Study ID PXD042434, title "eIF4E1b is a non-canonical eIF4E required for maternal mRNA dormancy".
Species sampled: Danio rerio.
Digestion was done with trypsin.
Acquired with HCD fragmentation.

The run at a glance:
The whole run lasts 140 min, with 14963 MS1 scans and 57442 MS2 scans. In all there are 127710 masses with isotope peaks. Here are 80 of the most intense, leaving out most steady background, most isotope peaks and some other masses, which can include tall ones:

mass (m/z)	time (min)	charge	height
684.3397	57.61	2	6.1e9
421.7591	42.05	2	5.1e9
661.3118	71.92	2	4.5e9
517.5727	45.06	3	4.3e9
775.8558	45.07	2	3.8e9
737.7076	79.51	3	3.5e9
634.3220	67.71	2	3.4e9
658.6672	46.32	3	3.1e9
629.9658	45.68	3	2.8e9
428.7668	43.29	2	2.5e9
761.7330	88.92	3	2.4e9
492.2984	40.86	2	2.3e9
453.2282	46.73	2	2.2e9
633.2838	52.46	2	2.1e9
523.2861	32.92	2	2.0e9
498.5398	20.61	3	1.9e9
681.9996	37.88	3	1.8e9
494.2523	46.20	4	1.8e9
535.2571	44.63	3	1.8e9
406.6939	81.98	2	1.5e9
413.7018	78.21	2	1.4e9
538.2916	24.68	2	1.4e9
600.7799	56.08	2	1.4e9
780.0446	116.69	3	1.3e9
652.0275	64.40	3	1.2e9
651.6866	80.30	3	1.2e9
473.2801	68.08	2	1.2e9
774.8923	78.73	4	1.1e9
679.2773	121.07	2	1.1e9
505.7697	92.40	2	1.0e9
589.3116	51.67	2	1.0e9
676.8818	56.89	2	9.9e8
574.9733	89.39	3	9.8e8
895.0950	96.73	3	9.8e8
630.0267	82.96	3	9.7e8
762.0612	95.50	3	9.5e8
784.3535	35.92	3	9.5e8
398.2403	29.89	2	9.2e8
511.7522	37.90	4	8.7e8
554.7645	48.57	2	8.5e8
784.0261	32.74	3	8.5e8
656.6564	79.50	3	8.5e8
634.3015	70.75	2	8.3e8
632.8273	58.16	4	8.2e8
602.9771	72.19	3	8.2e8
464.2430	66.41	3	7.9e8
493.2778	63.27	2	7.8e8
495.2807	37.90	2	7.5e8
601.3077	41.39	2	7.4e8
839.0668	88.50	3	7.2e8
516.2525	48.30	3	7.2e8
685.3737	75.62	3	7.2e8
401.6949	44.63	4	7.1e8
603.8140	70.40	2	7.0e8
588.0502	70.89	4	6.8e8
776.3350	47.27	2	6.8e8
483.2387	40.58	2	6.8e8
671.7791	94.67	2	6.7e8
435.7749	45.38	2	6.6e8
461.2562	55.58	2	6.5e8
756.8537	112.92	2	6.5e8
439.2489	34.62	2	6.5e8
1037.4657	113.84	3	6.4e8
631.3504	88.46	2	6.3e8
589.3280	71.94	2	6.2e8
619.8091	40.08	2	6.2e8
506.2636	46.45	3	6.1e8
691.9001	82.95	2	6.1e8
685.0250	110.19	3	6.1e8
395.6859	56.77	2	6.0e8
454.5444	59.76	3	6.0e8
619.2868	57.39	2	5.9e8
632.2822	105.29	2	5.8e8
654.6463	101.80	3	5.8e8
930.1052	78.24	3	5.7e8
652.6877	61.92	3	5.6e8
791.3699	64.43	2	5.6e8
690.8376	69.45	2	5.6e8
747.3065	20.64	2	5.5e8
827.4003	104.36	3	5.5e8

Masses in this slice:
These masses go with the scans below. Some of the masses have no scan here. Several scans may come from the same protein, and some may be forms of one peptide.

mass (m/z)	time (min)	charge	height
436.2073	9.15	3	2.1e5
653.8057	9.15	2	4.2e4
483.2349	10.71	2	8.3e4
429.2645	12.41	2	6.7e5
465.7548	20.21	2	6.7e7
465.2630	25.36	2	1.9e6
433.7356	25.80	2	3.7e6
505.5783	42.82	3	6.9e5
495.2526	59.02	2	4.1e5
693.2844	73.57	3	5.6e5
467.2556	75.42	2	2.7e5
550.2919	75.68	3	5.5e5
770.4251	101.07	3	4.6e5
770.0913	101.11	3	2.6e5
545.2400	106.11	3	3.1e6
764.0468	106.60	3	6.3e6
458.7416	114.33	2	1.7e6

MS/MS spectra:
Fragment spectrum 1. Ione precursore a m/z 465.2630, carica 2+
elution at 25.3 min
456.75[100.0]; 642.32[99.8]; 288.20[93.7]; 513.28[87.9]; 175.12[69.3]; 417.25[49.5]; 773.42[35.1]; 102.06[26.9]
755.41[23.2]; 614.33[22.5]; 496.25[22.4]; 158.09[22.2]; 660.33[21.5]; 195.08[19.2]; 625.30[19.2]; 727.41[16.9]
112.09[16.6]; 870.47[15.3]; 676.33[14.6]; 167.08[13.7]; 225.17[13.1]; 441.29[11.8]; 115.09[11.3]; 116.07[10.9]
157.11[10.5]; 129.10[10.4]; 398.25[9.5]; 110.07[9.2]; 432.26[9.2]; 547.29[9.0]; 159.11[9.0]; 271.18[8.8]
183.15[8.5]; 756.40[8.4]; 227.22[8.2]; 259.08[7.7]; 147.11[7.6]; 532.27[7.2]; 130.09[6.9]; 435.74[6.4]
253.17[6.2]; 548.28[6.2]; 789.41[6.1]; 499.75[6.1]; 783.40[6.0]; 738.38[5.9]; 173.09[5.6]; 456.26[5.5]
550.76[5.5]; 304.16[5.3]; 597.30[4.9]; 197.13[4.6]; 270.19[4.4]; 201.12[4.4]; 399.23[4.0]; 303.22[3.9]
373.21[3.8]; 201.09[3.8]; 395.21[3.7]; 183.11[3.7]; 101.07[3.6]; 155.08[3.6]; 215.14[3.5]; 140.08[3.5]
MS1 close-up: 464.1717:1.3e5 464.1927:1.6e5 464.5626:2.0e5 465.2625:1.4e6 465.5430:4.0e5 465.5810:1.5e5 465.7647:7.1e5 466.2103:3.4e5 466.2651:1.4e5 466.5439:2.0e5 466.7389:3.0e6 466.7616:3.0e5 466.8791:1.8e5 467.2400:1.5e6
Leading candidate: RLQDELR - 0.99
Protein: Tropomyosin alpha-1 chain isoform X19 (tpm1, A0AB32TFB7)
Identified fragments:
456.75[100.0] "p-NH3++"; 642.32[99.8] "b5+"; 288.20[93.7] "y2+"; 513.28[87.9] "b4+"; 175.12[69.3] "y1+"; 417.25[49.5] "y3+"; 773.42[35.1] "y6+"; 102.06[26.9] "immonium E"
755.41[23.2] "b6+"; 614.33[22.5] "a5+"; 496.25[22.4] "b4-NH3+"; 158.09[22.2] "y1-NH3+"; 660.33[21.5] "y5+"; 195.08[19.2] "?"; 625.30[19.2] "b5-NH3+"; 727.41[16.9] "a6+"
112.09[16.6] "immonium R-NH3"; 870.47[15.3] "?"; 676.33[14.6] "?"; 167.08[13.7] "?"; 225.17[13.1] "?"; 441.29[11.8] "?"; 115.09[11.3] "?"; 116.07[10.9] "?"
157.11[10.5] "y1-H2O+"; 129.10[10.4] "?"; 398.25[9.5] "b3+"; 110.07[9.2] "?"; 432.26[9.2] "?"; 547.29[9.0] "?"; 159.11[9.0] "?"; 271.18[8.8] "y2-NH3+"
183.15[8.5] "?"; 756.40[8.4] "?"; 227.22[8.2] "?"; 259.08[7.7] "?"; 147.11[7.6] "?"; 532.27[7.2] "y4+"; 130.09[6.9] "?"; 435.74[6.4] "?"
253.17[6.2] "b2-NH3+"; 548.28[6.2] "?"; 789.41[6.1] "?"; 499.75[6.1] "?"; 783.40[6.0] "?"; 738.38[5.9] "b6-NH3+"; 173.09[5.6] "?"; 456.26[5.5] "p-H2O++"
550.76[5.5] "?"; 304.16[5.3] "?"; 597.30[4.9] "?"; 197.13[4.6] "?"; 270.19[4.4] "b2+"; 201.12[4.4] "?"; 399.23[4.0] "y3-H2O+"; 303.22[3.9] "?"
373.21[3.8] "?"; 201.09[3.8] "?"; 395.21[3.7] "?"; 183.11[3.7] "?"; 101.07[3.6] "immonium Q"; 155.08[3.6] "?"; 215.14[3.5] "?"; 140.08[3.5] "?"

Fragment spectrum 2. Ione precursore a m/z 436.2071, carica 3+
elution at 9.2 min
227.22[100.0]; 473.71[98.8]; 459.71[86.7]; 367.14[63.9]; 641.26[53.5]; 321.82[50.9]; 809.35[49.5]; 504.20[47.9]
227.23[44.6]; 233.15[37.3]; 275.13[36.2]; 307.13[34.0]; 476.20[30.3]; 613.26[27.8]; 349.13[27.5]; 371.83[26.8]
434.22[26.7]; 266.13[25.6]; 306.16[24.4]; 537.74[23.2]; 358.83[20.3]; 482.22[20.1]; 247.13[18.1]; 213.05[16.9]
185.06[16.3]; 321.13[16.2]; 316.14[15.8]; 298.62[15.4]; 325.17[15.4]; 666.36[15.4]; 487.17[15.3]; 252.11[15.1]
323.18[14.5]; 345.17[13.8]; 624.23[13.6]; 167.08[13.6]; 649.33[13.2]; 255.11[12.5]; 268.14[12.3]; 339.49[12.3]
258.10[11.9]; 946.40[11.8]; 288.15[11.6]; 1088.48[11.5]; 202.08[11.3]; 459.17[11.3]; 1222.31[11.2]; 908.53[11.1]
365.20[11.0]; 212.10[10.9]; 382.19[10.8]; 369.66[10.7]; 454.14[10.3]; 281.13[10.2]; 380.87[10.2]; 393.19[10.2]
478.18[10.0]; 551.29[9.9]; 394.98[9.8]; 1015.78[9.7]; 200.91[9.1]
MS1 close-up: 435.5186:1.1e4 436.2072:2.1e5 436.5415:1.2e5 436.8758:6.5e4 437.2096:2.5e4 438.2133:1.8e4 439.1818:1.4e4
Leading candidate: DNHHHPAHQTL - 0.99
Protein: Protein phosphatase 1 regulatory subunit 14A (ppp1r14aa, Q567W8)
Identified fragments:
227.22[100.0] "?"; 473.71[98.8] "b8++"; 459.71[86.7] "?"; 367.14[63.9] "b3+"; 641.26[53.5] "b5+"; 321.82[50.9] "?"; 809.35[49.5] "b7+"; 504.20[47.9] "b4+"
227.23[44.6] "?"; 233.15[37.3] "y2+"; 275.13[36.2] "?"; 307.13[34.0] "?"; 476.20[30.3] "a4+"; 613.26[27.8] "a5+"; 349.13[27.5] "b3-H2O+"; 371.83[26.8] "?"
434.22[26.7] "int PAHQ"; 266.13[25.6] "?"; 306.16[24.4] "int HPA"; 537.74[23.2] "b9++"; 358.83[20.3] "?"; 482.22[20.1] "?"; 247.13[18.1] "?"; 213.05[16.9] "b2-NH3+"
185.06[16.3] "?"; 321.13[16.2] "b5++"; 316.14[15.8] "?"; 298.62[15.4] "?"; 325.17[15.4] "y6-NH3++"; 666.36[15.4] "y6+"; 487.17[15.3] "b4-NH3+"; 252.11[15.1] "?"
323.18[14.5] "?"; 345.17[13.8] "?"; 624.23[13.6] "b5-NH3+"; 167.08[13.6] "?"; 649.33[13.2] "y6-NH3+"; 255.11[12.5] "?"; 268.14[12.3] "?"; 339.49[12.3] "?"
258.10[11.9] "?"; 946.40[11.8] "b8+"; 288.15[11.6] "?"; 1088.48[11.5] "?"; 202.08[11.3] "a2+"; 459.17[11.3] "?"; 1222.31[11.2] "?"; 908.53[11.1] "?"
365.20[11.0] "?"; 212.10[10.9] "?"; 382.19[10.8] "?"; 369.66[10.7] "b6++"; 454.14[10.3] "?"; 281.13[10.2] "?"; 380.87[10.2] "?"; 393.19[10.2] "?"
478.18[10.0] "?"; 551.29[9.9] "y5-H2O+"; 394.98[9.8] "?"; 1015.78[9.7] "?"; 200.91[9.1] "?"

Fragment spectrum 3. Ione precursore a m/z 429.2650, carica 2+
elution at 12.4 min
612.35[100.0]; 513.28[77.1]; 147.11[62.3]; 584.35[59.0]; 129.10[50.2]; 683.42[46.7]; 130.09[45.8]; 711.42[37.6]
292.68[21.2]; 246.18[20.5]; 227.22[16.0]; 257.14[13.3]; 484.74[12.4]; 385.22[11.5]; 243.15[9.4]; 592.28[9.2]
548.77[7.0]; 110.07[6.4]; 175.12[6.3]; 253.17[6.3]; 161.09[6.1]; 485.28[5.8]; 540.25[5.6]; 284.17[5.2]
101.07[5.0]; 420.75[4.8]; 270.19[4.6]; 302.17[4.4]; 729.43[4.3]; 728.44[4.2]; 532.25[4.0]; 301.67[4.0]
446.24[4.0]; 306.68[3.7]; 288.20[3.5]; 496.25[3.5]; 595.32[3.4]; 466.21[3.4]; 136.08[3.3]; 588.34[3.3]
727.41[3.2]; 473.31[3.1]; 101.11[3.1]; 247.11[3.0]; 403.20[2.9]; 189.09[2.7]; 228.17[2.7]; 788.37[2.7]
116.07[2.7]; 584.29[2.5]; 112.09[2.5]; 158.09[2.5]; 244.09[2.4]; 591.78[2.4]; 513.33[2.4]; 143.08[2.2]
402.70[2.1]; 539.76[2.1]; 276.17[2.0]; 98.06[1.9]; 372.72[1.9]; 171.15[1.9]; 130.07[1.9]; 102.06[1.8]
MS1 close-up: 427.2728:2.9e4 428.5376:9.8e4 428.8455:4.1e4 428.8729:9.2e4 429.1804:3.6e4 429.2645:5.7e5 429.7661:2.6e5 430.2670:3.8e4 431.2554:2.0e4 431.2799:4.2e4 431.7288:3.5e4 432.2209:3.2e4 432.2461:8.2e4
Leading candidate: IRDQVVK - 0.85; other - 0.15
Protein: Galectin-3-binding protein B (lgals3bpb, Q6NY73)
Identified fragments:
612.35[100.0] "b5+"; 513.28[77.1] "b4+"; 147.11[62.3] "y1+"; 584.35[59.0] "a5+"; 129.10[50.2] "y1-H2O+"; 683.42[46.7] "a6+"; 130.09[45.8] "y1-NH3+"; 711.42[37.6] "b6+"
292.68[21.2] "?"; 246.18[20.5] "y2+"; 227.22[16.0] "?"; 257.14[13.3] "b4++"; 484.74[12.4] "?"; 385.22[11.5] "b3+"; 243.15[9.4] "?"; 592.28[9.2] "?"
548.77[7.0] "?"; 110.07[6.4] "?"; 175.12[6.3] "?"; 253.17[6.3] "b2-NH3+"; 161.09[6.1] "?"; 485.28[5.8] "a4+"; 540.25[5.6] "?"; 284.17[5.2] "?"
101.07[5.0] "immonium Q"; 420.75[4.8] "p-NH3++"; 270.19[4.6] "b2+"; 302.17[4.4] "?"; 729.43[4.3] "?"; 728.44[4.2] "?"; 532.25[4.0] "?"; 301.67[4.0] "?"
446.24[4.0] "?"; 306.68[3.7] "b5++"; 288.20[3.5] "?"; 496.25[3.5] "b4-NH3+"; 595.32[3.4] "b5-NH3+"; 466.21[3.4] "?"; 136.08[3.3] "?"; 588.34[3.3] "y5+"
727.41[3.2] "y6-NH3+"; 473.31[3.1] "y4+"; 101.11[3.1] "immonium K"; 247.11[3.0] "?"; 403.20[2.9] "?"; 189.09[2.7] "?"; 228.17[2.7] "y2-H2O+"; 788.37[2.7] "?"
116.07[2.7] "?"; 584.29[2.5] "?"; 112.09[2.5] "immonium R-NH3"; 158.09[2.5] "?"; 244.09[2.4] "int DQ"; 591.78[2.4] "?"; 513.33[2.4] "?"; 143.08[2.2] "?"
402.70[2.1] "?"; 539.76[2.1] "?"; 276.17[2.0] "?"; 98.06[1.9] "?"; 372.72[1.9] "y6++"; 171.15[1.9] "?"; 130.07[1.9] "?"; 102.06[1.8] "?"

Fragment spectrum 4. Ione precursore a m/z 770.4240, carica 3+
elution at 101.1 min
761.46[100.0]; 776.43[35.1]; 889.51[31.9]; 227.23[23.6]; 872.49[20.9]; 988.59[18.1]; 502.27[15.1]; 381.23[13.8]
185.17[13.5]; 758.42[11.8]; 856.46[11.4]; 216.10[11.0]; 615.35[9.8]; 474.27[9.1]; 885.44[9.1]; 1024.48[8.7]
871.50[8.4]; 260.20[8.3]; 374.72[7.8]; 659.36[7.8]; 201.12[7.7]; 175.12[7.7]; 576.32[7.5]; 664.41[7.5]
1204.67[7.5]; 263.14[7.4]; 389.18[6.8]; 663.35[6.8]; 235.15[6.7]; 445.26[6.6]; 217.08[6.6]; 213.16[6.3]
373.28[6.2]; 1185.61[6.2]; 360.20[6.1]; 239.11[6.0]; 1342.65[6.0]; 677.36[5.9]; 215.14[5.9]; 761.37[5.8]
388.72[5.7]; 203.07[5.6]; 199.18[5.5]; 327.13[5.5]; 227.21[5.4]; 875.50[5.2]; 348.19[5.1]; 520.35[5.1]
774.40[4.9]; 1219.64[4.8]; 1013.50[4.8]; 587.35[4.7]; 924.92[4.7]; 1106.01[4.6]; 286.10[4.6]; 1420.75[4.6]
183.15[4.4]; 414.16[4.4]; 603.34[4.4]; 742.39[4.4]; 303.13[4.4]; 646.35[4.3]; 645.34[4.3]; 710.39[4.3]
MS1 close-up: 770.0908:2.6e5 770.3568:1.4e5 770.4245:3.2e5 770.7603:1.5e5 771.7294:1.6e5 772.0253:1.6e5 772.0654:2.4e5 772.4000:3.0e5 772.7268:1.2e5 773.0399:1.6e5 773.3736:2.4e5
Leading candidate: LPDLHTVIVTDSQQPGSFLLK via the M+1 peak - 0.99
Protein: Medium-chain acyl-CoA ligase ACSF2, mitochondrial (acsf2, Q0P4F7)
Identified fragments:
761.46[100.0] "y7+"; 776.43[35.1] "b7+"; 889.51[31.9] "b8+"; 227.23[23.6] "?"; 872.49[20.9] "y8-NH3+"; 988.59[18.1] "b9+"; 502.27[15.1] "int PGSFL"; 381.23[13.8] "y7++"
185.17[13.5] "int VI-CO"; 758.42[11.8] "b7-H2O+"; 856.46[11.4] "?"; 216.10[11.0] "int SQ"; 615.35[9.8] "int PGSFLL"; 474.27[9.1] "?"; 885.44[9.1] "?"; 1024.48[8.7] "?"
871.50[8.4] "b8-H2O+"; 260.20[8.3] "y2+"; 374.72[7.8] "?"; 659.36[7.8] "?"; 201.12[7.7] "int TV"; 175.12[7.7] "?"; 576.32[7.5] "b5+"; 664.41[7.5] "y6+"
1204.67[7.5] "b11+"; 263.14[7.4] "?"; 389.18[6.8] "int PGSF"; 663.35[6.8] "int PDLHTV"; 235.15[6.7] "?"; 445.26[6.6] "b8++"; 217.08[6.6] "int TD"; 213.16[6.3] "int VI"
373.28[6.2] "y3+"; 1185.61[6.2] "?"; 360.20[6.1] "?"; 239.11[6.0] "int HT"; 1342.65[6.0] "?"; 677.36[5.9] "b6+"; 215.14[5.9] "?"; 761.37[5.8] "?"
388.72[5.7] "b7++"; 203.07[5.6] "int DS"; 199.18[5.5] "?"; 327.13[5.5] "?"; 227.21[5.4] "?"; 875.50[5.2] "?"; 348.19[5.1] "int SFL"; 520.35[5.1] "y4+"
774.40[4.9] "b14++"; 1219.64[4.8] "y11+"; 1013.50[4.8] "?"; 587.35[4.7] "?"; 924.92[4.7] "?"; 1106.01[4.6] "?"; 286.10[4.6] "?"; 1420.75[4.6] "?"
183.15[4.4] "a2+"; 414.16[4.4] "?"; 603.34[4.4] "?"; 742.39[4.4] "?"; 303.13[4.4] "?"; 646.35[4.3] "b12++"; 645.34[4.3] "?"; 710.39[4.3] "b13++"

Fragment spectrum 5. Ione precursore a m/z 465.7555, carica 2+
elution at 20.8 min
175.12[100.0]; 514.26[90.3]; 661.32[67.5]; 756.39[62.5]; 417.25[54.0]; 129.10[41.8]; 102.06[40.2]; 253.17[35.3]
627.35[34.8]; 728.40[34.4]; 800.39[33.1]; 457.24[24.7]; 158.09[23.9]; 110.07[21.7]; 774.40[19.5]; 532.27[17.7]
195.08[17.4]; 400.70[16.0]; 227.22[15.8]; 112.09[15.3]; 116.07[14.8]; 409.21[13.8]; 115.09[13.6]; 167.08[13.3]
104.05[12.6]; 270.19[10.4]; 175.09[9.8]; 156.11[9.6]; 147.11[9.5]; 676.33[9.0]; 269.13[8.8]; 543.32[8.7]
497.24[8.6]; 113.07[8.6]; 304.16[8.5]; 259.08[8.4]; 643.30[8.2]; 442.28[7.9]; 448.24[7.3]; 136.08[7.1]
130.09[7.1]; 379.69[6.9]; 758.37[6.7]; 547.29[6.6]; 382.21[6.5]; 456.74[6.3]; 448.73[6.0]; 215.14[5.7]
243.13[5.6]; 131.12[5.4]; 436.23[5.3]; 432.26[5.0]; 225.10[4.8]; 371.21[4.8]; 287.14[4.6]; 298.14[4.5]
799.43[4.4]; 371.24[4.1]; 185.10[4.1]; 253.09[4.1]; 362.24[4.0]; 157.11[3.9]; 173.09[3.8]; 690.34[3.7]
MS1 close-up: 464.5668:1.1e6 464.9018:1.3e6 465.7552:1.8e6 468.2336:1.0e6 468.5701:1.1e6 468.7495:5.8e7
Leading candidate: LREDLER - 0.90
Identified fragments:
175.12[100.0] "y1+"; 514.26[90.3] "b4+"; 661.32[67.5] "y5+"; 756.39[62.5] "b6+"; 417.25[54.0] "y3+"; 129.10[41.8] "?"; 102.06[40.2] "immonium E"; 253.17[35.3] "b2-NH3+"
627.35[34.8] "b5+"; 728.40[34.4] "a6+"; 800.39[33.1] "y6-NH3+"; 457.24[24.7] "p-NH3++"; 158.09[23.9] "y1-NH3+"; 110.07[21.7] "?"; 774.40[19.5] "?"; 532.27[17.7] "y4+"
195.08[17.4] "?"; 400.70[16.0] "y6-NH3++"; 227.22[15.8] "?"; 112.09[15.3] "immonium R-NH3"; 116.07[14.8] "?"; 409.21[13.8] "y6++"; 115.09[13.6] "?"; 167.08[13.3] "?"
104.05[12.6] "?"; 270.19[10.4] "b2+"; 175.09[9.8] "?"; 156.11[9.6] "?"; 147.11[9.5] "?"; 676.33[9.0] "?"; 269.13[8.8] "?"; 543.32[8.7] "?"
497.24[8.6] "b4-NH3+"; 113.07[8.6] "?"; 304.16[8.5] "y2+"; 259.08[8.4] "?"; 643.30[8.2] "y5-H2O+"; 442.28[7.9] "?"; 448.24[7.3] "?"; 136.08[7.1] "?"
130.09[7.1] "?"; 379.69[6.9] "?"; 758.37[6.7] "?"; 547.29[6.6] "?"; 382.21[6.5] "b3-NH3+"; 456.74[6.3] "p-H2O++"; 448.73[6.0] "?"; 215.14[5.7] "int LE-CO"
243.13[5.6] "int LE"; 131.12[5.4] "?"; 436.23[5.3] "?"; 432.26[5.0] "?"; 225.10[4.8] "?"; 371.21[4.8] "?"; 287.14[4.6] "y2-NH3+"; 298.14[4.5] "?"
799.43[4.4] "?"; 371.24[4.1] "a3+"; 185.10[4.1] "?"; 253.09[4.1] "?"; 362.24[4.0] "?"; 157.11[3.9] "y1-H2O+"; 173.09[3.8] "?"; 690.34[3.7] "?"

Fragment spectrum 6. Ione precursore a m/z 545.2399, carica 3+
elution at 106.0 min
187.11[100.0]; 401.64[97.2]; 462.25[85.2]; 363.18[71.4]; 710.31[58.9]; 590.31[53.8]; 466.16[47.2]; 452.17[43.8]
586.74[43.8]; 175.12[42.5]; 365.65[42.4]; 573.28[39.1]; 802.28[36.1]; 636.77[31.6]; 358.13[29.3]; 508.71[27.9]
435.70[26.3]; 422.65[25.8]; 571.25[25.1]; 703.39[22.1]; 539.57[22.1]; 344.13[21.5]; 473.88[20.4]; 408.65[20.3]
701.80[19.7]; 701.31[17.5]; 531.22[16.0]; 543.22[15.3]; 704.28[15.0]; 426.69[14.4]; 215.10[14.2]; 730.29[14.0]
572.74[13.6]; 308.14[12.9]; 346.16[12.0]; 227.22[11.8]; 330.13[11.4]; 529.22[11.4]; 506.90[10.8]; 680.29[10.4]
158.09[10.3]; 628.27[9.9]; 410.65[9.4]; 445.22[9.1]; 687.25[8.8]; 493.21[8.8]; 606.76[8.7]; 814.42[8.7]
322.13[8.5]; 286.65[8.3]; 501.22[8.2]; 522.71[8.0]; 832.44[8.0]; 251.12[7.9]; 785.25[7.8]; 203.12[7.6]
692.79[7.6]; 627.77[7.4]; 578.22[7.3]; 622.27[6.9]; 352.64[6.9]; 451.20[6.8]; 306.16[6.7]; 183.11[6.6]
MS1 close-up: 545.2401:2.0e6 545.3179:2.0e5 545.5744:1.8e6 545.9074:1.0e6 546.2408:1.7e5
Leading candidate: EGGLTSNPYSAGDLSK with a calcium ion in place of two protons (+37.947 Da) (unlocalised) - 0.40; other - 0.60
Protein: Ubiquitin-associated protein 2-like isoform X1 (ubap2l, A0A8M2B5X1), if the peptide is right
Identified fragments:
187.11[100.0] "?"; 401.64[97.2] "?"; 462.25[85.2] "y4+"; 363.18[71.4] "?"; 710.31[58.9] "?"; 590.31[53.8] "y6+"; 466.16[47.2] "?"; 452.17[43.8] "?"
586.74[43.8] "?"; 175.12[42.5] "?"; 365.65[42.4] "?"; 573.28[39.1] "y6-NH3+"; 802.28[36.1] "?"; 636.77[31.6] "?"; 358.13[29.3] "?"; 508.71[27.9] "?"
435.70[26.3] "?"; 422.65[25.8] "?"; 571.25[25.1] "?"; 703.39[22.1] "?"; 539.57[22.1] "p-NH3+++"; 344.13[21.5] "?"; 473.88[20.4] "?"; 408.65[20.3] "?"
701.80[19.7] "?"; 701.31[17.5] "?"; 531.22[16.0] "?"; 543.22[15.3] "?"; 704.28[15.0] "?"; 426.69[14.4] "?"; 215.10[14.2] "?"; 730.29[14.0] "?"
572.74[13.6] "?"; 308.14[12.9] "?"; 346.16[12.0] "?"; 227.22[11.8] "?"; 330.13[11.4] "?"; 529.22[11.4] "?"; 506.90[10.8] "?"; 680.29[10.4] "?"
158.09[10.3] "?"; 628.27[9.9] "?"; 410.65[9.4] "?"; 445.22[9.1] "y4-NH3+"; 687.25[8.8] "?"; 493.21[8.8] "?"; 606.76[8.7] "?"; 814.42[8.7] "?"
322.13[8.5] "?"; 286.65[8.3] "y6-H2O++"; 501.22[8.2] "?"; 522.71[8.0] "?"; 832.44[8.0] "?"; 251.12[7.9] "?"; 785.25[7.8] "?"; 203.12[7.6] "?"
692.79[7.6] "?"; 627.77[7.4] "?"; 578.22[7.3] "?"; 622.27[6.9] "?"; 352.64[6.9] "?"; 451.20[6.8] "?"; 306.16[6.7] "?"; 183.11[6.6] "?"

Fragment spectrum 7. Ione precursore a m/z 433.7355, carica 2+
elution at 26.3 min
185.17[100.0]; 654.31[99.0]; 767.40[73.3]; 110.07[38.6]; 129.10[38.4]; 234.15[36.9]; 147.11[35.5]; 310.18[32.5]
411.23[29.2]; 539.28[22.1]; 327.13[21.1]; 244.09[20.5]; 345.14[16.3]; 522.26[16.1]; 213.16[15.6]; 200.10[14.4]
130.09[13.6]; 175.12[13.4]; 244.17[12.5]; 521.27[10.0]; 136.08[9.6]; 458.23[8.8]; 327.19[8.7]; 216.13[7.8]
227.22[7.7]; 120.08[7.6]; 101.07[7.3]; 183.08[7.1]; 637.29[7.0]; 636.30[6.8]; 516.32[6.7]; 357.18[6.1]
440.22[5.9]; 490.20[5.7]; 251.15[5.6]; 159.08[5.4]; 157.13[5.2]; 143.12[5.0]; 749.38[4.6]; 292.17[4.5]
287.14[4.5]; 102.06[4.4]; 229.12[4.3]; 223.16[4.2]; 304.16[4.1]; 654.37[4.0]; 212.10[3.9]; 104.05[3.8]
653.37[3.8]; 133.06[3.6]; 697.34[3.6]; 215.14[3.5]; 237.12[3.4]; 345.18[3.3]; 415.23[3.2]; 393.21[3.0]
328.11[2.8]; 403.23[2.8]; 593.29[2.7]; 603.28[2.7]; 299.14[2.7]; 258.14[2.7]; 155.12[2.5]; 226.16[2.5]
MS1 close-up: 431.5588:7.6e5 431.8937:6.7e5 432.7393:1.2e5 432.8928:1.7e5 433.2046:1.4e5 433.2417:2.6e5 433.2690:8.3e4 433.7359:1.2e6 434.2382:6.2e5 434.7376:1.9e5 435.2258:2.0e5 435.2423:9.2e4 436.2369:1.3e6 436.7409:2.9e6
Leading candidate: VLDQTYK - 0.99
Protein: Tropomyosin alpha-1 chain isoform X19 (tpm1, A0AB32TFB7)
Identified fragments:
185.17[100.0] "a2+"; 654.31[99.0] "y5+"; 767.40[73.3] "y6+"; 110.07[38.6] "?"; 129.10[38.4] "y1-H2O+"; 234.15[36.9] "?"; 147.11[35.5] "y1+"; 310.18[32.5] "y2+"
411.23[29.2] "y3+"; 539.28[22.1] "y4+"; 327.13[21.1] "int DQT-H2O"; 244.09[20.5] "int DQ"; 345.14[16.3] "int DQT"; 522.26[16.1] "y4-NH3+"; 213.16[15.6] "b2+"; 200.10[14.4] "?"
130.09[13.6] "y1-NH3+"; 175.12[13.4] "?"; 244.17[12.5] "?"; 521.27[10.0] "y4-H2O+"; 136.08[9.6] "immonium Y"; 458.23[8.8] "int LDQT"; 327.19[8.7] "?"; 216.13[7.8] "?"
227.22[7.7] "?"; 120.08[7.6] "?"; 101.07[7.3] "immonium Q"; 183.08[7.1] "?"; 637.29[7.0] "y5-NH3+"; 636.30[6.8] "y5-H2O+"; 516.32[6.7] "?"; 357.18[6.1] "int LDQ"
440.22[5.9] "?"; 490.20[5.7] "?"; 251.15[5.6] "?"; 159.08[5.4] "?"; 157.13[5.2] "?"; 143.12[5.0] "?"; 749.38[4.6] "y6-H2O+"; 292.17[4.5] "y2-H2O+"
287.14[4.5] "?"; 102.06[4.4] "?"; 229.12[4.3] "int LD"; 223.16[4.2] "?"; 304.16[4.1] "?"; 654.37[4.0] "?"; 212.10[3.9] "?"; 104.05[3.8] "?"
653.37[3.8] "?"; 133.06[3.6] "?"; 697.34[3.6] "?"; 215.14[3.5] "?"; 237.12[3.4] "?"; 345.18[3.3] "?"; 415.23[3.2] "?"; 393.21[3.0] "y3-H2O+"
328.11[2.8] "?"; 403.23[2.8] "?"; 593.29[2.7] "?"; 603.28[2.7] "?"; 299.14[2.7] "?"; 258.14[2.7] "?"; 155.12[2.5] "?"; 226.16[2.5] "?"

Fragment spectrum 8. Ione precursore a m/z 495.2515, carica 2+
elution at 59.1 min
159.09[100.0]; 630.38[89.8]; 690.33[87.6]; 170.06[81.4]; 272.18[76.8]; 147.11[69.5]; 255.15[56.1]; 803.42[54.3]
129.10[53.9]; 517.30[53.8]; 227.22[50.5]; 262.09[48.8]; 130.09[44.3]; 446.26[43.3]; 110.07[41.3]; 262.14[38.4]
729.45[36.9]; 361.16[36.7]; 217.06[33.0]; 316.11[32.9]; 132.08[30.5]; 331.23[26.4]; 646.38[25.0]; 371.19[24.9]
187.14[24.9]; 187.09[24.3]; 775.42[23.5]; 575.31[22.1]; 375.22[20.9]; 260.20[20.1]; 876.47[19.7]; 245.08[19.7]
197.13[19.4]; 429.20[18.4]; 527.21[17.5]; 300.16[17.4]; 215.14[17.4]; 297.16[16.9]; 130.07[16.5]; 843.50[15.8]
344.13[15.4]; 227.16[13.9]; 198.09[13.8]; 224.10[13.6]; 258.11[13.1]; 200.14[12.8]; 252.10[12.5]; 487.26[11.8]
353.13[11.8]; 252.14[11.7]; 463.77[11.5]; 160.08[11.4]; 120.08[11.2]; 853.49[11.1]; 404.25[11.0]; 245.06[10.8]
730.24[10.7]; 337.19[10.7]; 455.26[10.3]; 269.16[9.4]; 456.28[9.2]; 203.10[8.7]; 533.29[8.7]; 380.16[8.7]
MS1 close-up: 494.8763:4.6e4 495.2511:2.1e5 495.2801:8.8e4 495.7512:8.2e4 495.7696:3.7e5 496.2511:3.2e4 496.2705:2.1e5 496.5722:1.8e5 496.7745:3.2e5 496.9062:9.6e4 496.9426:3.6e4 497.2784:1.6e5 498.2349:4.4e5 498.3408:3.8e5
Leading candidate: WIDEALDK - 0.99
Protein: Protein phosphatase 1 regulatory subunit 14A (ppp1r14aa, Q567W8)
Identified fragments:
159.09[100.0] "immonium W"; 630.38[89.8] "?"; 690.33[87.6] "y6+"; 170.06[81.4] "?"; 272.18[76.8] "a2+"; 147.11[69.5] "y1+"; 255.15[56.1] "?"; 803.42[54.3] "y7+"
129.10[53.9] "y1-H2O+"; 517.30[53.8] "?"; 227.22[50.5] "?"; 262.09[48.8] "?"; 130.09[44.3] "y1-NH3+"; 446.26[43.3] "y4+"; 110.07[41.3] "?"; 262.14[38.4] "y2+"
729.45[36.9] "?"; 361.16[36.7] "?"; 217.06[33.0] "?"; 316.11[32.9] "int DEA"; 132.08[30.5] "?"; 331.23[26.4] "?"; 646.38[25.0] "?"; 371.19[24.9] "?"
187.14[24.9] "?"; 187.09[24.3] "?"; 775.42[23.5] "?"; 575.31[22.1] "y5+"; 375.22[20.9] "y3+"; 260.20[20.1] "?"; 876.47[19.7] "?"; 245.08[19.7] "?"
197.13[19.4] "?"; 429.20[18.4] "int IDEA"; 527.21[17.5] "?"; 300.16[17.4] "int ALD"; 215.14[17.4] "?"; 297.16[16.9] "?"; 130.07[16.5] "?"; 843.50[15.8] "?"
344.13[15.4] "?"; 227.16[13.9] "?"; 198.09[13.8] "?"; 224.10[13.6] "?"; 258.11[13.1] "?"; 200.14[12.8] "?"; 252.10[12.5] "?"; 487.26[11.8] "?"
353.13[11.8] "?"; 252.14[11.7] "?"; 463.77[11.5] "?"; 160.08[11.4] "?"; 120.08[11.2] "?"; 853.49[11.1] "?"; 404.25[11.0] "?"; 245.06[10.8] "?"
730.24[10.7] "?"; 337.19[10.7] "?"; 455.26[10.3] "?"; 269.16[9.4] "?"; 456.28[9.2] "?"; 203.10[8.7] "?"; 533.29[8.7] "?"; 380.16[8.7] "?"
Apparently also in the isolation window: M[Oxidation]NVLADALK/2 at m/z 495.77, with y2+ 260.20, b2+ 262.09, y3+ 331.23, b3+ 361.16, y5+ 517.30, y6+ 630.38, y7+ 729.45, y8+ 843.50

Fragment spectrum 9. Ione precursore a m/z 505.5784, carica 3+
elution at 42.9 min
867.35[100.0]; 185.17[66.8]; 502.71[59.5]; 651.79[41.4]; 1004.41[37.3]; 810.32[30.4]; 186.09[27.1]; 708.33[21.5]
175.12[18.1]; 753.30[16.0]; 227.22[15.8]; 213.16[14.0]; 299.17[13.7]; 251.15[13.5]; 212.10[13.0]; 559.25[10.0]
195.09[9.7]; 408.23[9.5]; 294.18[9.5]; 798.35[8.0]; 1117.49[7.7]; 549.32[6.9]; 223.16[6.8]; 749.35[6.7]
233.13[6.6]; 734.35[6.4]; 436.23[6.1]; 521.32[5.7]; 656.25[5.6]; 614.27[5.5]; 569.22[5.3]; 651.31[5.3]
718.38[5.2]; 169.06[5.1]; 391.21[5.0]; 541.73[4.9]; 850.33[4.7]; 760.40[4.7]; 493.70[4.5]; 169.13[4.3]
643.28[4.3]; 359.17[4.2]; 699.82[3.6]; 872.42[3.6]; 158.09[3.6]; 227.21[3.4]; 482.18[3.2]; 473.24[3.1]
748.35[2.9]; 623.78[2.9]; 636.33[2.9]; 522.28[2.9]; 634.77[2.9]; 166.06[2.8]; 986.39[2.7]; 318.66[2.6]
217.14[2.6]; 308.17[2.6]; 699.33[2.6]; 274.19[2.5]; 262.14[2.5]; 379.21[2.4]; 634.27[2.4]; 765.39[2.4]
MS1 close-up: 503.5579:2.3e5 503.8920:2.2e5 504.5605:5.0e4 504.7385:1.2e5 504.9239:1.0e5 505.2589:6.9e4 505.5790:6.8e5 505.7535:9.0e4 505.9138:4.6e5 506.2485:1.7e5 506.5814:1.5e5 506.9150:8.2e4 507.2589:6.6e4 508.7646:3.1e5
Leading candidate: not identified

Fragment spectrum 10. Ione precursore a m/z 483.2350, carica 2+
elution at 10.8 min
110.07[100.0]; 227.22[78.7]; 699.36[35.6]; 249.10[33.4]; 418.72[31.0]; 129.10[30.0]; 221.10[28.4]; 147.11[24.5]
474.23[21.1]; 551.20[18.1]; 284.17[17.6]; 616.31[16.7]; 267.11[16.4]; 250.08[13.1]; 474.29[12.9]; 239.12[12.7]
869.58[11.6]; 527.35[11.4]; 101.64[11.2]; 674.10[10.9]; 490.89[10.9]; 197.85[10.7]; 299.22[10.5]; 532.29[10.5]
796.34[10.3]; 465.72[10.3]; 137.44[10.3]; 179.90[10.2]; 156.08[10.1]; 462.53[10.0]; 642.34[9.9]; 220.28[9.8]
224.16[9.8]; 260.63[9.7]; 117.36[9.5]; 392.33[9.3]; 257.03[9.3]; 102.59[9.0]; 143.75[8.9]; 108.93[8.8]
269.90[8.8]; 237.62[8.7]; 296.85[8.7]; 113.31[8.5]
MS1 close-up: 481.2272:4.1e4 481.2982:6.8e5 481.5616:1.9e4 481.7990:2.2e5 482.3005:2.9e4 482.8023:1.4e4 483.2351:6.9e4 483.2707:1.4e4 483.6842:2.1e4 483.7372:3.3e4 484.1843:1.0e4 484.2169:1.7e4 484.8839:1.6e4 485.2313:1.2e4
Leading candidate: EHGMNLHK - 0.90
Protein: Protein phosphatase 1 regulatory subunit 14A (ppp1r14aa, Q567W8)
Identified fragments:
110.07[100.0] "immonium H"; 227.22[78.7] "?"; 699.36[35.6] "y6+"; 249.10[33.4] "b2-H2O+"; 418.72[31.0] "y7++"; 129.10[30.0] "y1-H2O+"; 221.10[28.4] "?"; 147.11[24.5] "y1+"
474.23[21.1] "p-H2O++"; 551.20[18.1] "b5-H2O+"; 284.17[17.6] "y2+"; 616.31[16.7] "?"; 267.11[16.4] "b2+"; 250.08[13.1] "?"; 474.29[12.9] "?"; 239.12[12.7] "a2+"
869.58[11.6] "?"; 527.35[11.4] "?"; 101.64[11.2] "?"; 674.10[10.9] "?"; 490.89[10.9] "?"; 197.85[10.7] "?"; 299.22[10.5] "?"; 532.29[10.5] "?"
796.34[10.3] "?"; 465.72[10.3] "?"; 137.44[10.3] "?"; 179.90[10.2] "?"; 156.08[10.1] "?"; 462.53[10.0] "?"; 642.34[9.9] "y5+"; 220.28[9.8] "?"
224.16[9.8] "?"; 260.63[9.7] "?"; 117.36[9.5] "?"; 392.33[9.3] "?"; 257.03[9.3] "?"; 102.59[9.0] "?"; 143.75[8.9] "?"; 108.93[8.8] "?"
269.90[8.8] "?"; 237.62[8.7] "?"; 296.85[8.7] "?"; 113.31[8.5] "?"

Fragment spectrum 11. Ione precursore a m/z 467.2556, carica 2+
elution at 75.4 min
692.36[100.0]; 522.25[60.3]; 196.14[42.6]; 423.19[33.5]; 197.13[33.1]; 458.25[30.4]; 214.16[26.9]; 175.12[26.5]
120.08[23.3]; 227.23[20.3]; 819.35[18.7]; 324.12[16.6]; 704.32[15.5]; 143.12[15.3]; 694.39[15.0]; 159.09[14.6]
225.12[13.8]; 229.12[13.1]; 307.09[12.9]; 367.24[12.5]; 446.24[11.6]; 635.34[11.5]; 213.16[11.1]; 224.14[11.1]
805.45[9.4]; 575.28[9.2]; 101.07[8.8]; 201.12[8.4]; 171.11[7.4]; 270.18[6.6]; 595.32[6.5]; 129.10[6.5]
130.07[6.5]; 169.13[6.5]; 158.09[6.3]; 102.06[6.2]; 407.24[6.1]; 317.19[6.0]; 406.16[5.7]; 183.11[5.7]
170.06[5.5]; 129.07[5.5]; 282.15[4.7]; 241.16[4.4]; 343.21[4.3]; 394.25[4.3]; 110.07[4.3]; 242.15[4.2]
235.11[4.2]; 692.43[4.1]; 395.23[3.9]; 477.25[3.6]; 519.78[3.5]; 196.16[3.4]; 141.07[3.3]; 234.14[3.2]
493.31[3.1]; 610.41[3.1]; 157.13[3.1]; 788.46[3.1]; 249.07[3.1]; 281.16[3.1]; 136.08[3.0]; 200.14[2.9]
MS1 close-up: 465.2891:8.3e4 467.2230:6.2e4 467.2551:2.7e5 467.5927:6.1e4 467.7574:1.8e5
Leading candidate: QLGLVVC[+45.9877]R - 0.90
Protein: LSM7 homolog, U6 small nuclear RNA and mRNA degradation-associated (lsm7, Q7SXE2)
Identified fragments:
692.36[100.0] "y6+"; 522.25[60.3] "y4+"; 196.14[42.6] "?"; 423.19[33.5] "y3+"; 197.13[33.1] "?"; 458.25[30.4] "p-H2O++"; 214.16[26.9] "a2+"; 175.12[26.5] "y1+"
120.08[23.3] "?"; 227.23[20.3] "?"; 819.35[18.7] "?"; 324.12[16.6] "y2+"; 704.32[15.5] "?"; 143.12[15.3] "int LG-CO"; 694.39[15.0] "?"; 159.09[14.6] "?"
225.12[13.8] "b2-NH3+"; 229.12[13.1] "?"; 307.09[12.9] "y2-NH3+"; 367.24[12.5] "?"; 446.24[11.6] "?"; 635.34[11.5] "y5+"; 213.16[11.1] "int LV"; 224.14[11.1] "b2-H2O+"
805.45[9.4] "y7+"; 575.28[9.2] "?"; 101.07[8.8] "a1+"; 201.12[8.4] "?"; 171.11[7.4] "int LG"; 270.18[6.6] "int GLV"; 595.32[6.5] "?"; 129.10[6.5] "?"
130.07[6.5] "?"; 169.13[6.5] "?"; 158.09[6.3] "y1-NH3+"; 102.06[6.2] "?"; 407.24[6.1] "?"; 317.19[6.0] "?"; 406.16[5.7] "y3-NH3+"; 183.11[5.7] "?"
170.06[5.5] "?"; 129.07[5.5] "?"; 282.15[4.7] "b3-NH3+"; 241.16[4.4] "?"; 343.21[4.3] "?"; 394.25[4.3] "b4-H2O+"; 110.07[4.3] "?"; 242.15[4.2] "b2+"
235.11[4.2] "?"; 692.43[4.1] "?"; 395.23[3.9] "b4-NH3+"; 477.25[3.6] "?"; 519.78[3.5] "?"; 196.16[3.4] "?"; 141.07[3.3] "?"; 234.14[3.2] "?"
493.31[3.1] "b5-H2O+"; 610.41[3.1] "?"; 157.13[3.1] "?"; 788.46[3.1] "?"; 249.07[3.1] "int VC[+45.9877]"; 281.16[3.1] "b3-H2O+"; 136.08[3.0] "?"; 200.14[2.9] "?"

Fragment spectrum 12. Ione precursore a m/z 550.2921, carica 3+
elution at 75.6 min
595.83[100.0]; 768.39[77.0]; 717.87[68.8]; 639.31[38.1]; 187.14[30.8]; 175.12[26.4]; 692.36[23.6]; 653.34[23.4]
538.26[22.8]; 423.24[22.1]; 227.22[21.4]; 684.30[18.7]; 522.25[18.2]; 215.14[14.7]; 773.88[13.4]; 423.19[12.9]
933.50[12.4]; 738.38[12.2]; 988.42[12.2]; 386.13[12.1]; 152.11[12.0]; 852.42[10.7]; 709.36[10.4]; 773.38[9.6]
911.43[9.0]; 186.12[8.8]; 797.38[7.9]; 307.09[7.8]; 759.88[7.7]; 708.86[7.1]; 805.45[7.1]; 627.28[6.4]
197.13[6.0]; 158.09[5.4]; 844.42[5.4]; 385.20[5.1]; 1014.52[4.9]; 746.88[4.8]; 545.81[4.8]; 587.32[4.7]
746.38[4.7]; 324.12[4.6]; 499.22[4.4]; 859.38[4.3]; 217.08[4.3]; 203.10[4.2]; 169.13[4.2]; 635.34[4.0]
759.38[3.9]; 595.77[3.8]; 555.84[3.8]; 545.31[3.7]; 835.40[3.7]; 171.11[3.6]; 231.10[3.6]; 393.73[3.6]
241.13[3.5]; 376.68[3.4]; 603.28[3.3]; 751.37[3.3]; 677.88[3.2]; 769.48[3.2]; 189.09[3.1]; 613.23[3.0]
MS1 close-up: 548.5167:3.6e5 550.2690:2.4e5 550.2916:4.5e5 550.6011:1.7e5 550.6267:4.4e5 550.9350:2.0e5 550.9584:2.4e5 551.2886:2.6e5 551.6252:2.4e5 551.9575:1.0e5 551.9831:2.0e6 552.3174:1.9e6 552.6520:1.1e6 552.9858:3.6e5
Against scan 11, the neutral mass is about 715.36 Da heavier. Recurring here: scan 11's y1+, y2+, y3+, y4+, y5+, y6+ and y7+.
Leading candidate: LTEDTRQLGLVVC[+45.9877]R - 0.90
Protein: LSM7 homolog, U6 small nuclear RNA and mRNA degradation-associated (lsm7, Q7SXE2)
Identified fragments:
595.83[100.0] "y10++"; 768.39[77.0] "y13++"; 717.87[68.8] "y12++"; 639.31[38.1] "?"; 187.14[30.8] "a2+"; 175.12[26.4] "y1+"; 692.36[23.6] "y6+"; 653.34[23.4] "y11++"
538.26[22.8] "?"; 423.24[22.1] "?"; 227.22[21.4] "?"; 684.30[18.7] "?"; 522.25[18.2] "y4+"; 215.14[14.7] "b2+"; 773.88[13.4] "?"; 423.19[12.9] "y3+"
933.50[12.4] "y8+"; 738.38[12.2] "?"; 988.42[12.2] "?"; 386.13[12.1] "?"; 152.11[12.0] "?"; 852.42[10.7] "?"; 709.36[10.4] "y12-H2O++ isotope"; 773.38[9.6] "?"
911.43[9.0] "?"; 186.12[8.8] "?"; 797.38[7.9] "?"; 307.09[7.8] "y2-NH3+"; 759.88[7.7] "y13-NH3++"; 708.86[7.1] "y12-H2O++"; 805.45[7.1] "y7+"; 627.28[6.4] "?"
197.13[6.0] "b2-H2O+"; 158.09[5.4] "y1-NH3+"; 844.42[5.4] "b7+"; 385.20[5.1] "?"; 1014.52[4.9] "b9+"; 746.88[4.8] "?"; 545.81[4.8] "y9++ isotope"; 587.32[4.7] "y10-NH3++"
746.38[4.7] "?"; 324.12[4.6] "y2+"; 499.22[4.4] "?"; 859.38[4.3] "?"; 217.08[4.3] "int DT"; 203.10[4.2] "int TE-CO"; 169.13[4.2] "?"; 635.34[4.0] "y5+"
759.38[3.9] "y13-H2O++"; 595.77[3.8] "?"; 555.84[3.8] "?"; 545.31[3.7] "y9++"; 835.40[3.7] "?"; 171.11[3.6] "int LG"; 231.10[3.6] "int TE"; 393.73[3.6] "?"
241.13[3.5] "?"; 376.68[3.4] "?"; 603.28[3.3] "?"; 751.37[3.3] "?"; 677.88[3.2] "?"; 769.48[3.2] "?"; 189.09[3.1] "int DT-CO"; 613.23[3.0] "?"

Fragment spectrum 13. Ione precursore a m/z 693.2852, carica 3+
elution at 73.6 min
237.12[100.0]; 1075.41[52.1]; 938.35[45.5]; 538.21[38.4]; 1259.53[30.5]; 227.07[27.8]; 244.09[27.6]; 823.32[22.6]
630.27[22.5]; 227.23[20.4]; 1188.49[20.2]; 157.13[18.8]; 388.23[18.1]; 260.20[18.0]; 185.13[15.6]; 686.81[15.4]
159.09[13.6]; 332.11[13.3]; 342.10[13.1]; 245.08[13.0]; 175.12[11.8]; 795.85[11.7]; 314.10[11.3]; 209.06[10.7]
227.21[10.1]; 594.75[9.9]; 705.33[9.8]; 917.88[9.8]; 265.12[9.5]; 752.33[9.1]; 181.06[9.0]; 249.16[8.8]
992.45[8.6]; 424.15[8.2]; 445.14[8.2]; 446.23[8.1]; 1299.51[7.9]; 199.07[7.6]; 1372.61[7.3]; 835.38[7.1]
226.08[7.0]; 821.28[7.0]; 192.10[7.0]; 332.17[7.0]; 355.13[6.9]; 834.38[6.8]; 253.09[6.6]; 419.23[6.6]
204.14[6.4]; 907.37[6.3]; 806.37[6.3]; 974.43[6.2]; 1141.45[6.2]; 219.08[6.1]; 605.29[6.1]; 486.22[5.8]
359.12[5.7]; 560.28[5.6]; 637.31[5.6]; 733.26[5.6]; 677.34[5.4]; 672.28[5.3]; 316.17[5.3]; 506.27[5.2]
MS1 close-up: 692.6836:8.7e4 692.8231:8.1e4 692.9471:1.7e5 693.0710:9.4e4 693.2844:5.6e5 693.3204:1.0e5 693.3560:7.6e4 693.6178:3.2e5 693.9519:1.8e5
Leading candidate: DQDESMIALHDC[+45.9877]NGDVNR - 0.90
Protein: Ubiquitin-associated protein 2-like isoform X1 (ubap2l, A0A8M2B5X1)
Identified fragments:
237.12[100.0] "?"; 1075.41[52.1] "y9+"; 938.35[45.5] "y8+"; 538.21[38.4] "y9++"; 1259.53[30.5] "y11+"; 227.07[27.8] "b2-NH3+"; 244.09[27.6] "b2+"; 823.32[22.6] "y7+"
630.27[22.5] "y11++"; 227.23[20.4] "?"; 1188.49[20.2] "y10+"; 157.13[18.8] "int IA-CO"; 388.23[18.1] "y3+"; 260.20[18.0] "?"; 185.13[15.6] "int IA"; 686.81[15.4] "y12++"
159.09[13.6] "?"; 332.11[13.3] "int DES"; 342.10[13.1] "b3-NH3+"; 245.08[13.0] "int DE"; 175.12[11.8] "y1+"; 795.85[11.7] "y14++"; 314.10[11.3] "int DES-H2O"; 209.06[10.7] "?"
227.21[10.1] "?"; 594.75[9.9] "y10++"; 705.33[9.8] "?"; 917.88[9.8] "y16++"; 265.12[9.5] "?"; 752.33[9.1] "y13++"; 181.06[9.0] "?"; 249.16[8.8] "?"
992.45[8.6] "?"; 424.15[8.2] "?"; 445.14[8.2] "?"; 446.23[8.1] "?"; 1299.51[7.9] "?"; 199.07[7.6] "?"; 1372.61[7.3] "y12+"; 835.38[7.1] "?"
226.08[7.0] "b2-H2O+"; 821.28[7.0] "?"; 192.10[7.0] "?"; 332.17[7.0] "int SMI"; 355.13[6.9] "?"; 834.38[6.8] "?"; 253.09[6.6] "int HD"; 419.23[6.6] "?"
204.14[6.4] "?"; 907.37[6.3] "?"; 806.37[6.3] "?"; 974.43[6.2] "?"; 1141.45[6.2] "?"; 219.08[6.1] "int SM"; 605.29[6.1] "?"; 486.22[5.8] "?"
359.12[5.7] "b3+"; 560.28[5.6] "y5+"; 637.31[5.6] "?"; 733.26[5.6] "?"; 677.34[5.4] "?"; 672.28[5.3] "?"; 316.17[5.3] "int MIA"; 506.27[5.2] "?"

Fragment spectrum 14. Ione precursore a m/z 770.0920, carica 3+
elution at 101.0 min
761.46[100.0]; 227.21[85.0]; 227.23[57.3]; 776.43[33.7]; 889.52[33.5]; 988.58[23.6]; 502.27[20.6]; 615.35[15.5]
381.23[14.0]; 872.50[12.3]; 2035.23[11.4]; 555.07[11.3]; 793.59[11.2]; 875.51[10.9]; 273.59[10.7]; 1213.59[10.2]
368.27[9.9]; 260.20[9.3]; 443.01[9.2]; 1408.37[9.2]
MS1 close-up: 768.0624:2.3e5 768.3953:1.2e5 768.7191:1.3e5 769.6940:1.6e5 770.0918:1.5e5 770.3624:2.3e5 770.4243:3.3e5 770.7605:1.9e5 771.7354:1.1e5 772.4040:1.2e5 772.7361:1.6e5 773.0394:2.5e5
Leading candidate: LPDLHTVIVTDSQQPGSFLLK - 0.90
Protein: Medium-chain acyl-CoA ligase ACSF2, mitochondrial (acsf2, Q0P4F7)
Identified fragments:
761.46[100.0] "y7+"; 227.21[85.0] "?"; 227.23[57.3] "?"; 776.43[33.7] "b7+"; 889.52[33.5] "b8+"; 988.58[23.6] "b9+"; 502.27[20.6] "int PGSFL"; 615.35[15.5] "int PGSFLL"
381.23[14.0] "y7++"; 872.50[12.3] "y8-NH3+"; 2035.23[11.4] "?"; 555.07[11.3] "?"; 793.59[11.2] "?"; 875.51[10.9] "?"; 273.59[10.7] "?"; 1213.59[10.2] "?"
368.27[9.9] "?"; 260.20[9.3] "y2+"; 443.01[9.2] "?"; 1408.37[9.2] "?"

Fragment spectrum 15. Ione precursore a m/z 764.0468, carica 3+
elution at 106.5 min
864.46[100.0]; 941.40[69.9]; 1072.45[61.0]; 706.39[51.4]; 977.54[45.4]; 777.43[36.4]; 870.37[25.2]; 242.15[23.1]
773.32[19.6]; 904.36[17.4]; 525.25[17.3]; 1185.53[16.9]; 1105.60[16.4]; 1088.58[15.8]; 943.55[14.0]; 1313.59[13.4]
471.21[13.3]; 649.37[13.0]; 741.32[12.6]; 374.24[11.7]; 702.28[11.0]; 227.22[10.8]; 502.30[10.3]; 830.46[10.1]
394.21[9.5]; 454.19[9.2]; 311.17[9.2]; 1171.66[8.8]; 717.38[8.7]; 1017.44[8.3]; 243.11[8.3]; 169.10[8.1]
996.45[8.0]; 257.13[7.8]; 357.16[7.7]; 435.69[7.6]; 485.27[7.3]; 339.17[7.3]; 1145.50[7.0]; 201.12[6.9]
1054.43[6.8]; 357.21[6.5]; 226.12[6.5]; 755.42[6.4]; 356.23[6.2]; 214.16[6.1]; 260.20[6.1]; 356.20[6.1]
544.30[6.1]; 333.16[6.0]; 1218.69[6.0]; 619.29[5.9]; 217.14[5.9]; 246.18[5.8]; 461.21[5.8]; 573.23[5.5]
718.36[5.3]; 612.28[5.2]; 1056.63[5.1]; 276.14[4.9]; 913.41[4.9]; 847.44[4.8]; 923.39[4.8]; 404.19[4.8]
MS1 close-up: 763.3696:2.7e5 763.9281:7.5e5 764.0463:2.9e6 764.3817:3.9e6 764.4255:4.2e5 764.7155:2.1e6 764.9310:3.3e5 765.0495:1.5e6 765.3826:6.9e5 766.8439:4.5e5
Leading candidate: PAPGAMSEEAMLQISAGFQQVK - 0.99
Protein: Piwi-like protein 1 (piwil1, Q8UVX0)
Identified fragments:
864.46[100.0] "y8+"; 941.40[69.9] "b10+"; 1072.45[61.0] "b11+"; 706.39[51.4] "y6+"; 977.54[45.4] "y9+"; 777.43[36.4] "y7+"; 870.37[25.2] "b9+"; 242.15[23.1] "int LQ"
773.32[19.6] "?"; 904.36[17.4] "?"; 525.25[17.3] "b6+"; 1185.53[16.9] "b12+"; 1105.60[16.4] "y10+"; 1088.58[15.8] "y10-NH3+"; 943.55[14.0] "?"; 1313.59[13.4] "b13+"
471.21[13.3] "?"; 649.37[13.0] "y5+"; 741.32[12.6] "b8+"; 374.24[11.7] "y3+"; 702.28[11.0] "?"; 227.22[10.8] "?"; 502.30[10.3] "y4+"; 830.46[10.1] "?"
394.21[9.5] "b5+"; 454.19[9.2] "?"; 311.17[9.2] "?"; 1171.66[8.8] "?"; 717.38[8.7] "?"; 1017.44[8.3] "?"; 243.11[8.3] "?"; 169.10[8.1] "b2+"
996.45[8.0] "?"; 257.13[7.8] "int QQ"; 357.16[7.7] "int PGAM"; 435.69[7.6] "?"; 485.27[7.3] "y4-NH3+"; 339.17[7.3] "?"; 1145.50[7.0] "?"; 201.12[6.9] "int IS"
1054.43[6.8] "b11-H2O+"; 357.21[6.5] "y3-NH3+"; 226.12[6.5] "int APG"; 755.42[6.4] "?"; 356.23[6.2] "y3-H2O+"; 214.16[6.1] "int LQ-CO"; 260.20[6.1] "?"; 356.20[6.1] "int QQV"
544.30[6.1] "y10-H2O++"; 333.16[6.0] "int GFQ"; 1218.69[6.0] "y11+"; 619.29[5.9] "?"; 217.14[5.9] "?"; 246.18[5.8] "y2+"; 461.21[5.8] "int GFQQ"; 573.23[5.5] "int PGAMSE"
718.36[5.3] "?"; 612.28[5.2] "b7+"; 1056.63[5.1] "?"; 276.14[4.9] "int FQ"; 913.41[4.9] "a10+"; 847.44[4.8] "y8-NH3+"; 923.39[4.8] "b10-H2O+"; 404.19[4.8] "int FQQ"

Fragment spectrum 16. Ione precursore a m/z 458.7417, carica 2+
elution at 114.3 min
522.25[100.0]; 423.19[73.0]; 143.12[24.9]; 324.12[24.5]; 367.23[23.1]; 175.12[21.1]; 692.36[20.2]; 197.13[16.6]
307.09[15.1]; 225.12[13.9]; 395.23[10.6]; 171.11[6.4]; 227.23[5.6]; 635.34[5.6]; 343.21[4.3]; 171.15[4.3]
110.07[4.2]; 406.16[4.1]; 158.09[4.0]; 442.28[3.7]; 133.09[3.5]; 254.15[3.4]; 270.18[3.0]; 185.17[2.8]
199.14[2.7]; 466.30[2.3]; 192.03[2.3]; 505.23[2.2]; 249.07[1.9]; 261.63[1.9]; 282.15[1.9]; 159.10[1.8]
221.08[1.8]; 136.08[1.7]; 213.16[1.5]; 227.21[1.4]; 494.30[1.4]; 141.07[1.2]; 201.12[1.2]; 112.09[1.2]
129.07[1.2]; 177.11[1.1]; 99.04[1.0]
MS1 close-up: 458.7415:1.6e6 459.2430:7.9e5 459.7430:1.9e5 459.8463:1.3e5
Compared with scan 11, this peptide measures about 17.03 Da lighter. Recurring here: that scan's y1+, y2+, y3+, y4+, y5+ and y6+. Moved by the same mass: scan 11's b2+ to 225.12.
Leading candidate: [-17.0265]-QLGLVVC[+45.9877]R - 0.90
Protein: LSM7 homolog, U6 small nuclear RNA and mRNA degradation-associated (lsm7, Q7SXE2)
Identified fragments:
522.25[100.0] "y4+"; 423.19[73.0] "y3+"; 143.12[24.9] "int LG-CO"; 324.12[24.5] "y2+"; 367.23[23.1] "a4+"; 175.12[21.1] "y1+"; 692.36[20.2] "y6+"; 197.13[16.6] "a2+"
307.09[15.1] "y2-NH3+"; 225.12[13.9] "b2+"; 395.23[10.6] "b4+"; 171.11[6.4] "int LG"; 227.23[5.6] "?"; 635.34[5.6] "y5+"; 343.21[4.3] "?"; 171.15[4.3] "int VV-CO"
110.07[4.2] "?"; 406.16[4.1] "y3-NH3+"; 158.09[4.0] "y1-NH3+"; 442.28[3.7] "?"; 133.09[3.5] "?"; 254.15[3.4] "a3+"; 270.18[3.0] "int GLV"; 185.17[2.8] "int LV-CO"
199.14[2.7] "int VV"; 466.30[2.3] "a5+"; 192.03[2.3] "?"; 505.23[2.2] "y4-NH3+"; 249.07[1.9] "int VC[+45.9877]"; 261.63[1.9] "y4++"; 282.15[1.9] "b3+"; 159.10[1.8] "?"
221.08[1.8] "int VC[+45.9877]-CO"; 136.08[1.7] "?"; 213.16[1.5] "int LV"; 227.21[1.4] "?"; 494.30[1.4] "b5+"; 141.07[1.2] "?"; 201.12[1.2] "?"; 112.09[1.2] "immonium R-NH3"
129.07[1.2] "?"; 177.11[1.1] "?"; 99.04[1.0] "?"

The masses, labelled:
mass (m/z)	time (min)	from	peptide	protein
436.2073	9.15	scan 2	DNHHHPAHQTL	ppp1r14aa
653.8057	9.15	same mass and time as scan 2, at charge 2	DNHHHPAHQTL	ppp1r14aa
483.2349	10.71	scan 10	EHGMNLHK	ppp1r14aa
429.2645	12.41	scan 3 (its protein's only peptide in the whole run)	IRDQVVK	lgals3bpb (rests on one peptide)
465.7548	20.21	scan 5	LREDLER	-
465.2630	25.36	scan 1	RLQDELR	tpm1
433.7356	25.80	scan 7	VLDQTYK	tpm1
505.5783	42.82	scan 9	unlabelled	-
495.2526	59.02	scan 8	WIDEALDK	ppp1r14aa
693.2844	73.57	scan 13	DQDESMIALHDC[+45.9877]NGDVNR	ubap2l
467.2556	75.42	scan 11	QLGLVVC[+45.9877]R	lsm7
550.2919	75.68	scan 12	LTEDTRQLGLVVC[+45.9877]R	lsm7
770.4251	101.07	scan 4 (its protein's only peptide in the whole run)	LPDLHTVIVTDSQQPGSFLLK via the M+1 peak	acsf2 (rests on one peptide)
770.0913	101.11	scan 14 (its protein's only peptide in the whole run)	LPDLHTVIVTDSQQPGSFLLK	acsf2 (rests on one peptide)
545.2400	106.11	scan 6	EGGLTSNPYSAGDLSK + a calcium ion in place of two protons (+37.947 Da) (site open) (only a guess)	ubap2l, if the peptide is right
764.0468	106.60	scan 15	PAPGAMSEEAMLQISAGFQQVK	piwil1
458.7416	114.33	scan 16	[-17.0265]-QLGLVVC[+45.9877]R	lsm7

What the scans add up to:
- Scans 1 and 7: 2 peptides of Tropomyosin alpha-1 chain isoform X19 (tpm1, A0AB32TFB7). These scans cover residues 234-247 of its 326 residues.
- Scans 2, 8 and 10: 3 peptides of Protein phosphatase 1 regulatory subunit 14A (ppp1r14aa, Q567W8). These scans cover residues 18-25, 48-55 and 142-152 of its 152 residues.
- Scans 11, 12 and 16: 2 peptides of LSM7 homolog, U6 small nuclear RNA and mRNA degradation-associated (lsm7, Q7SXE2). These scans cover residues 10-23 of its 49 residues.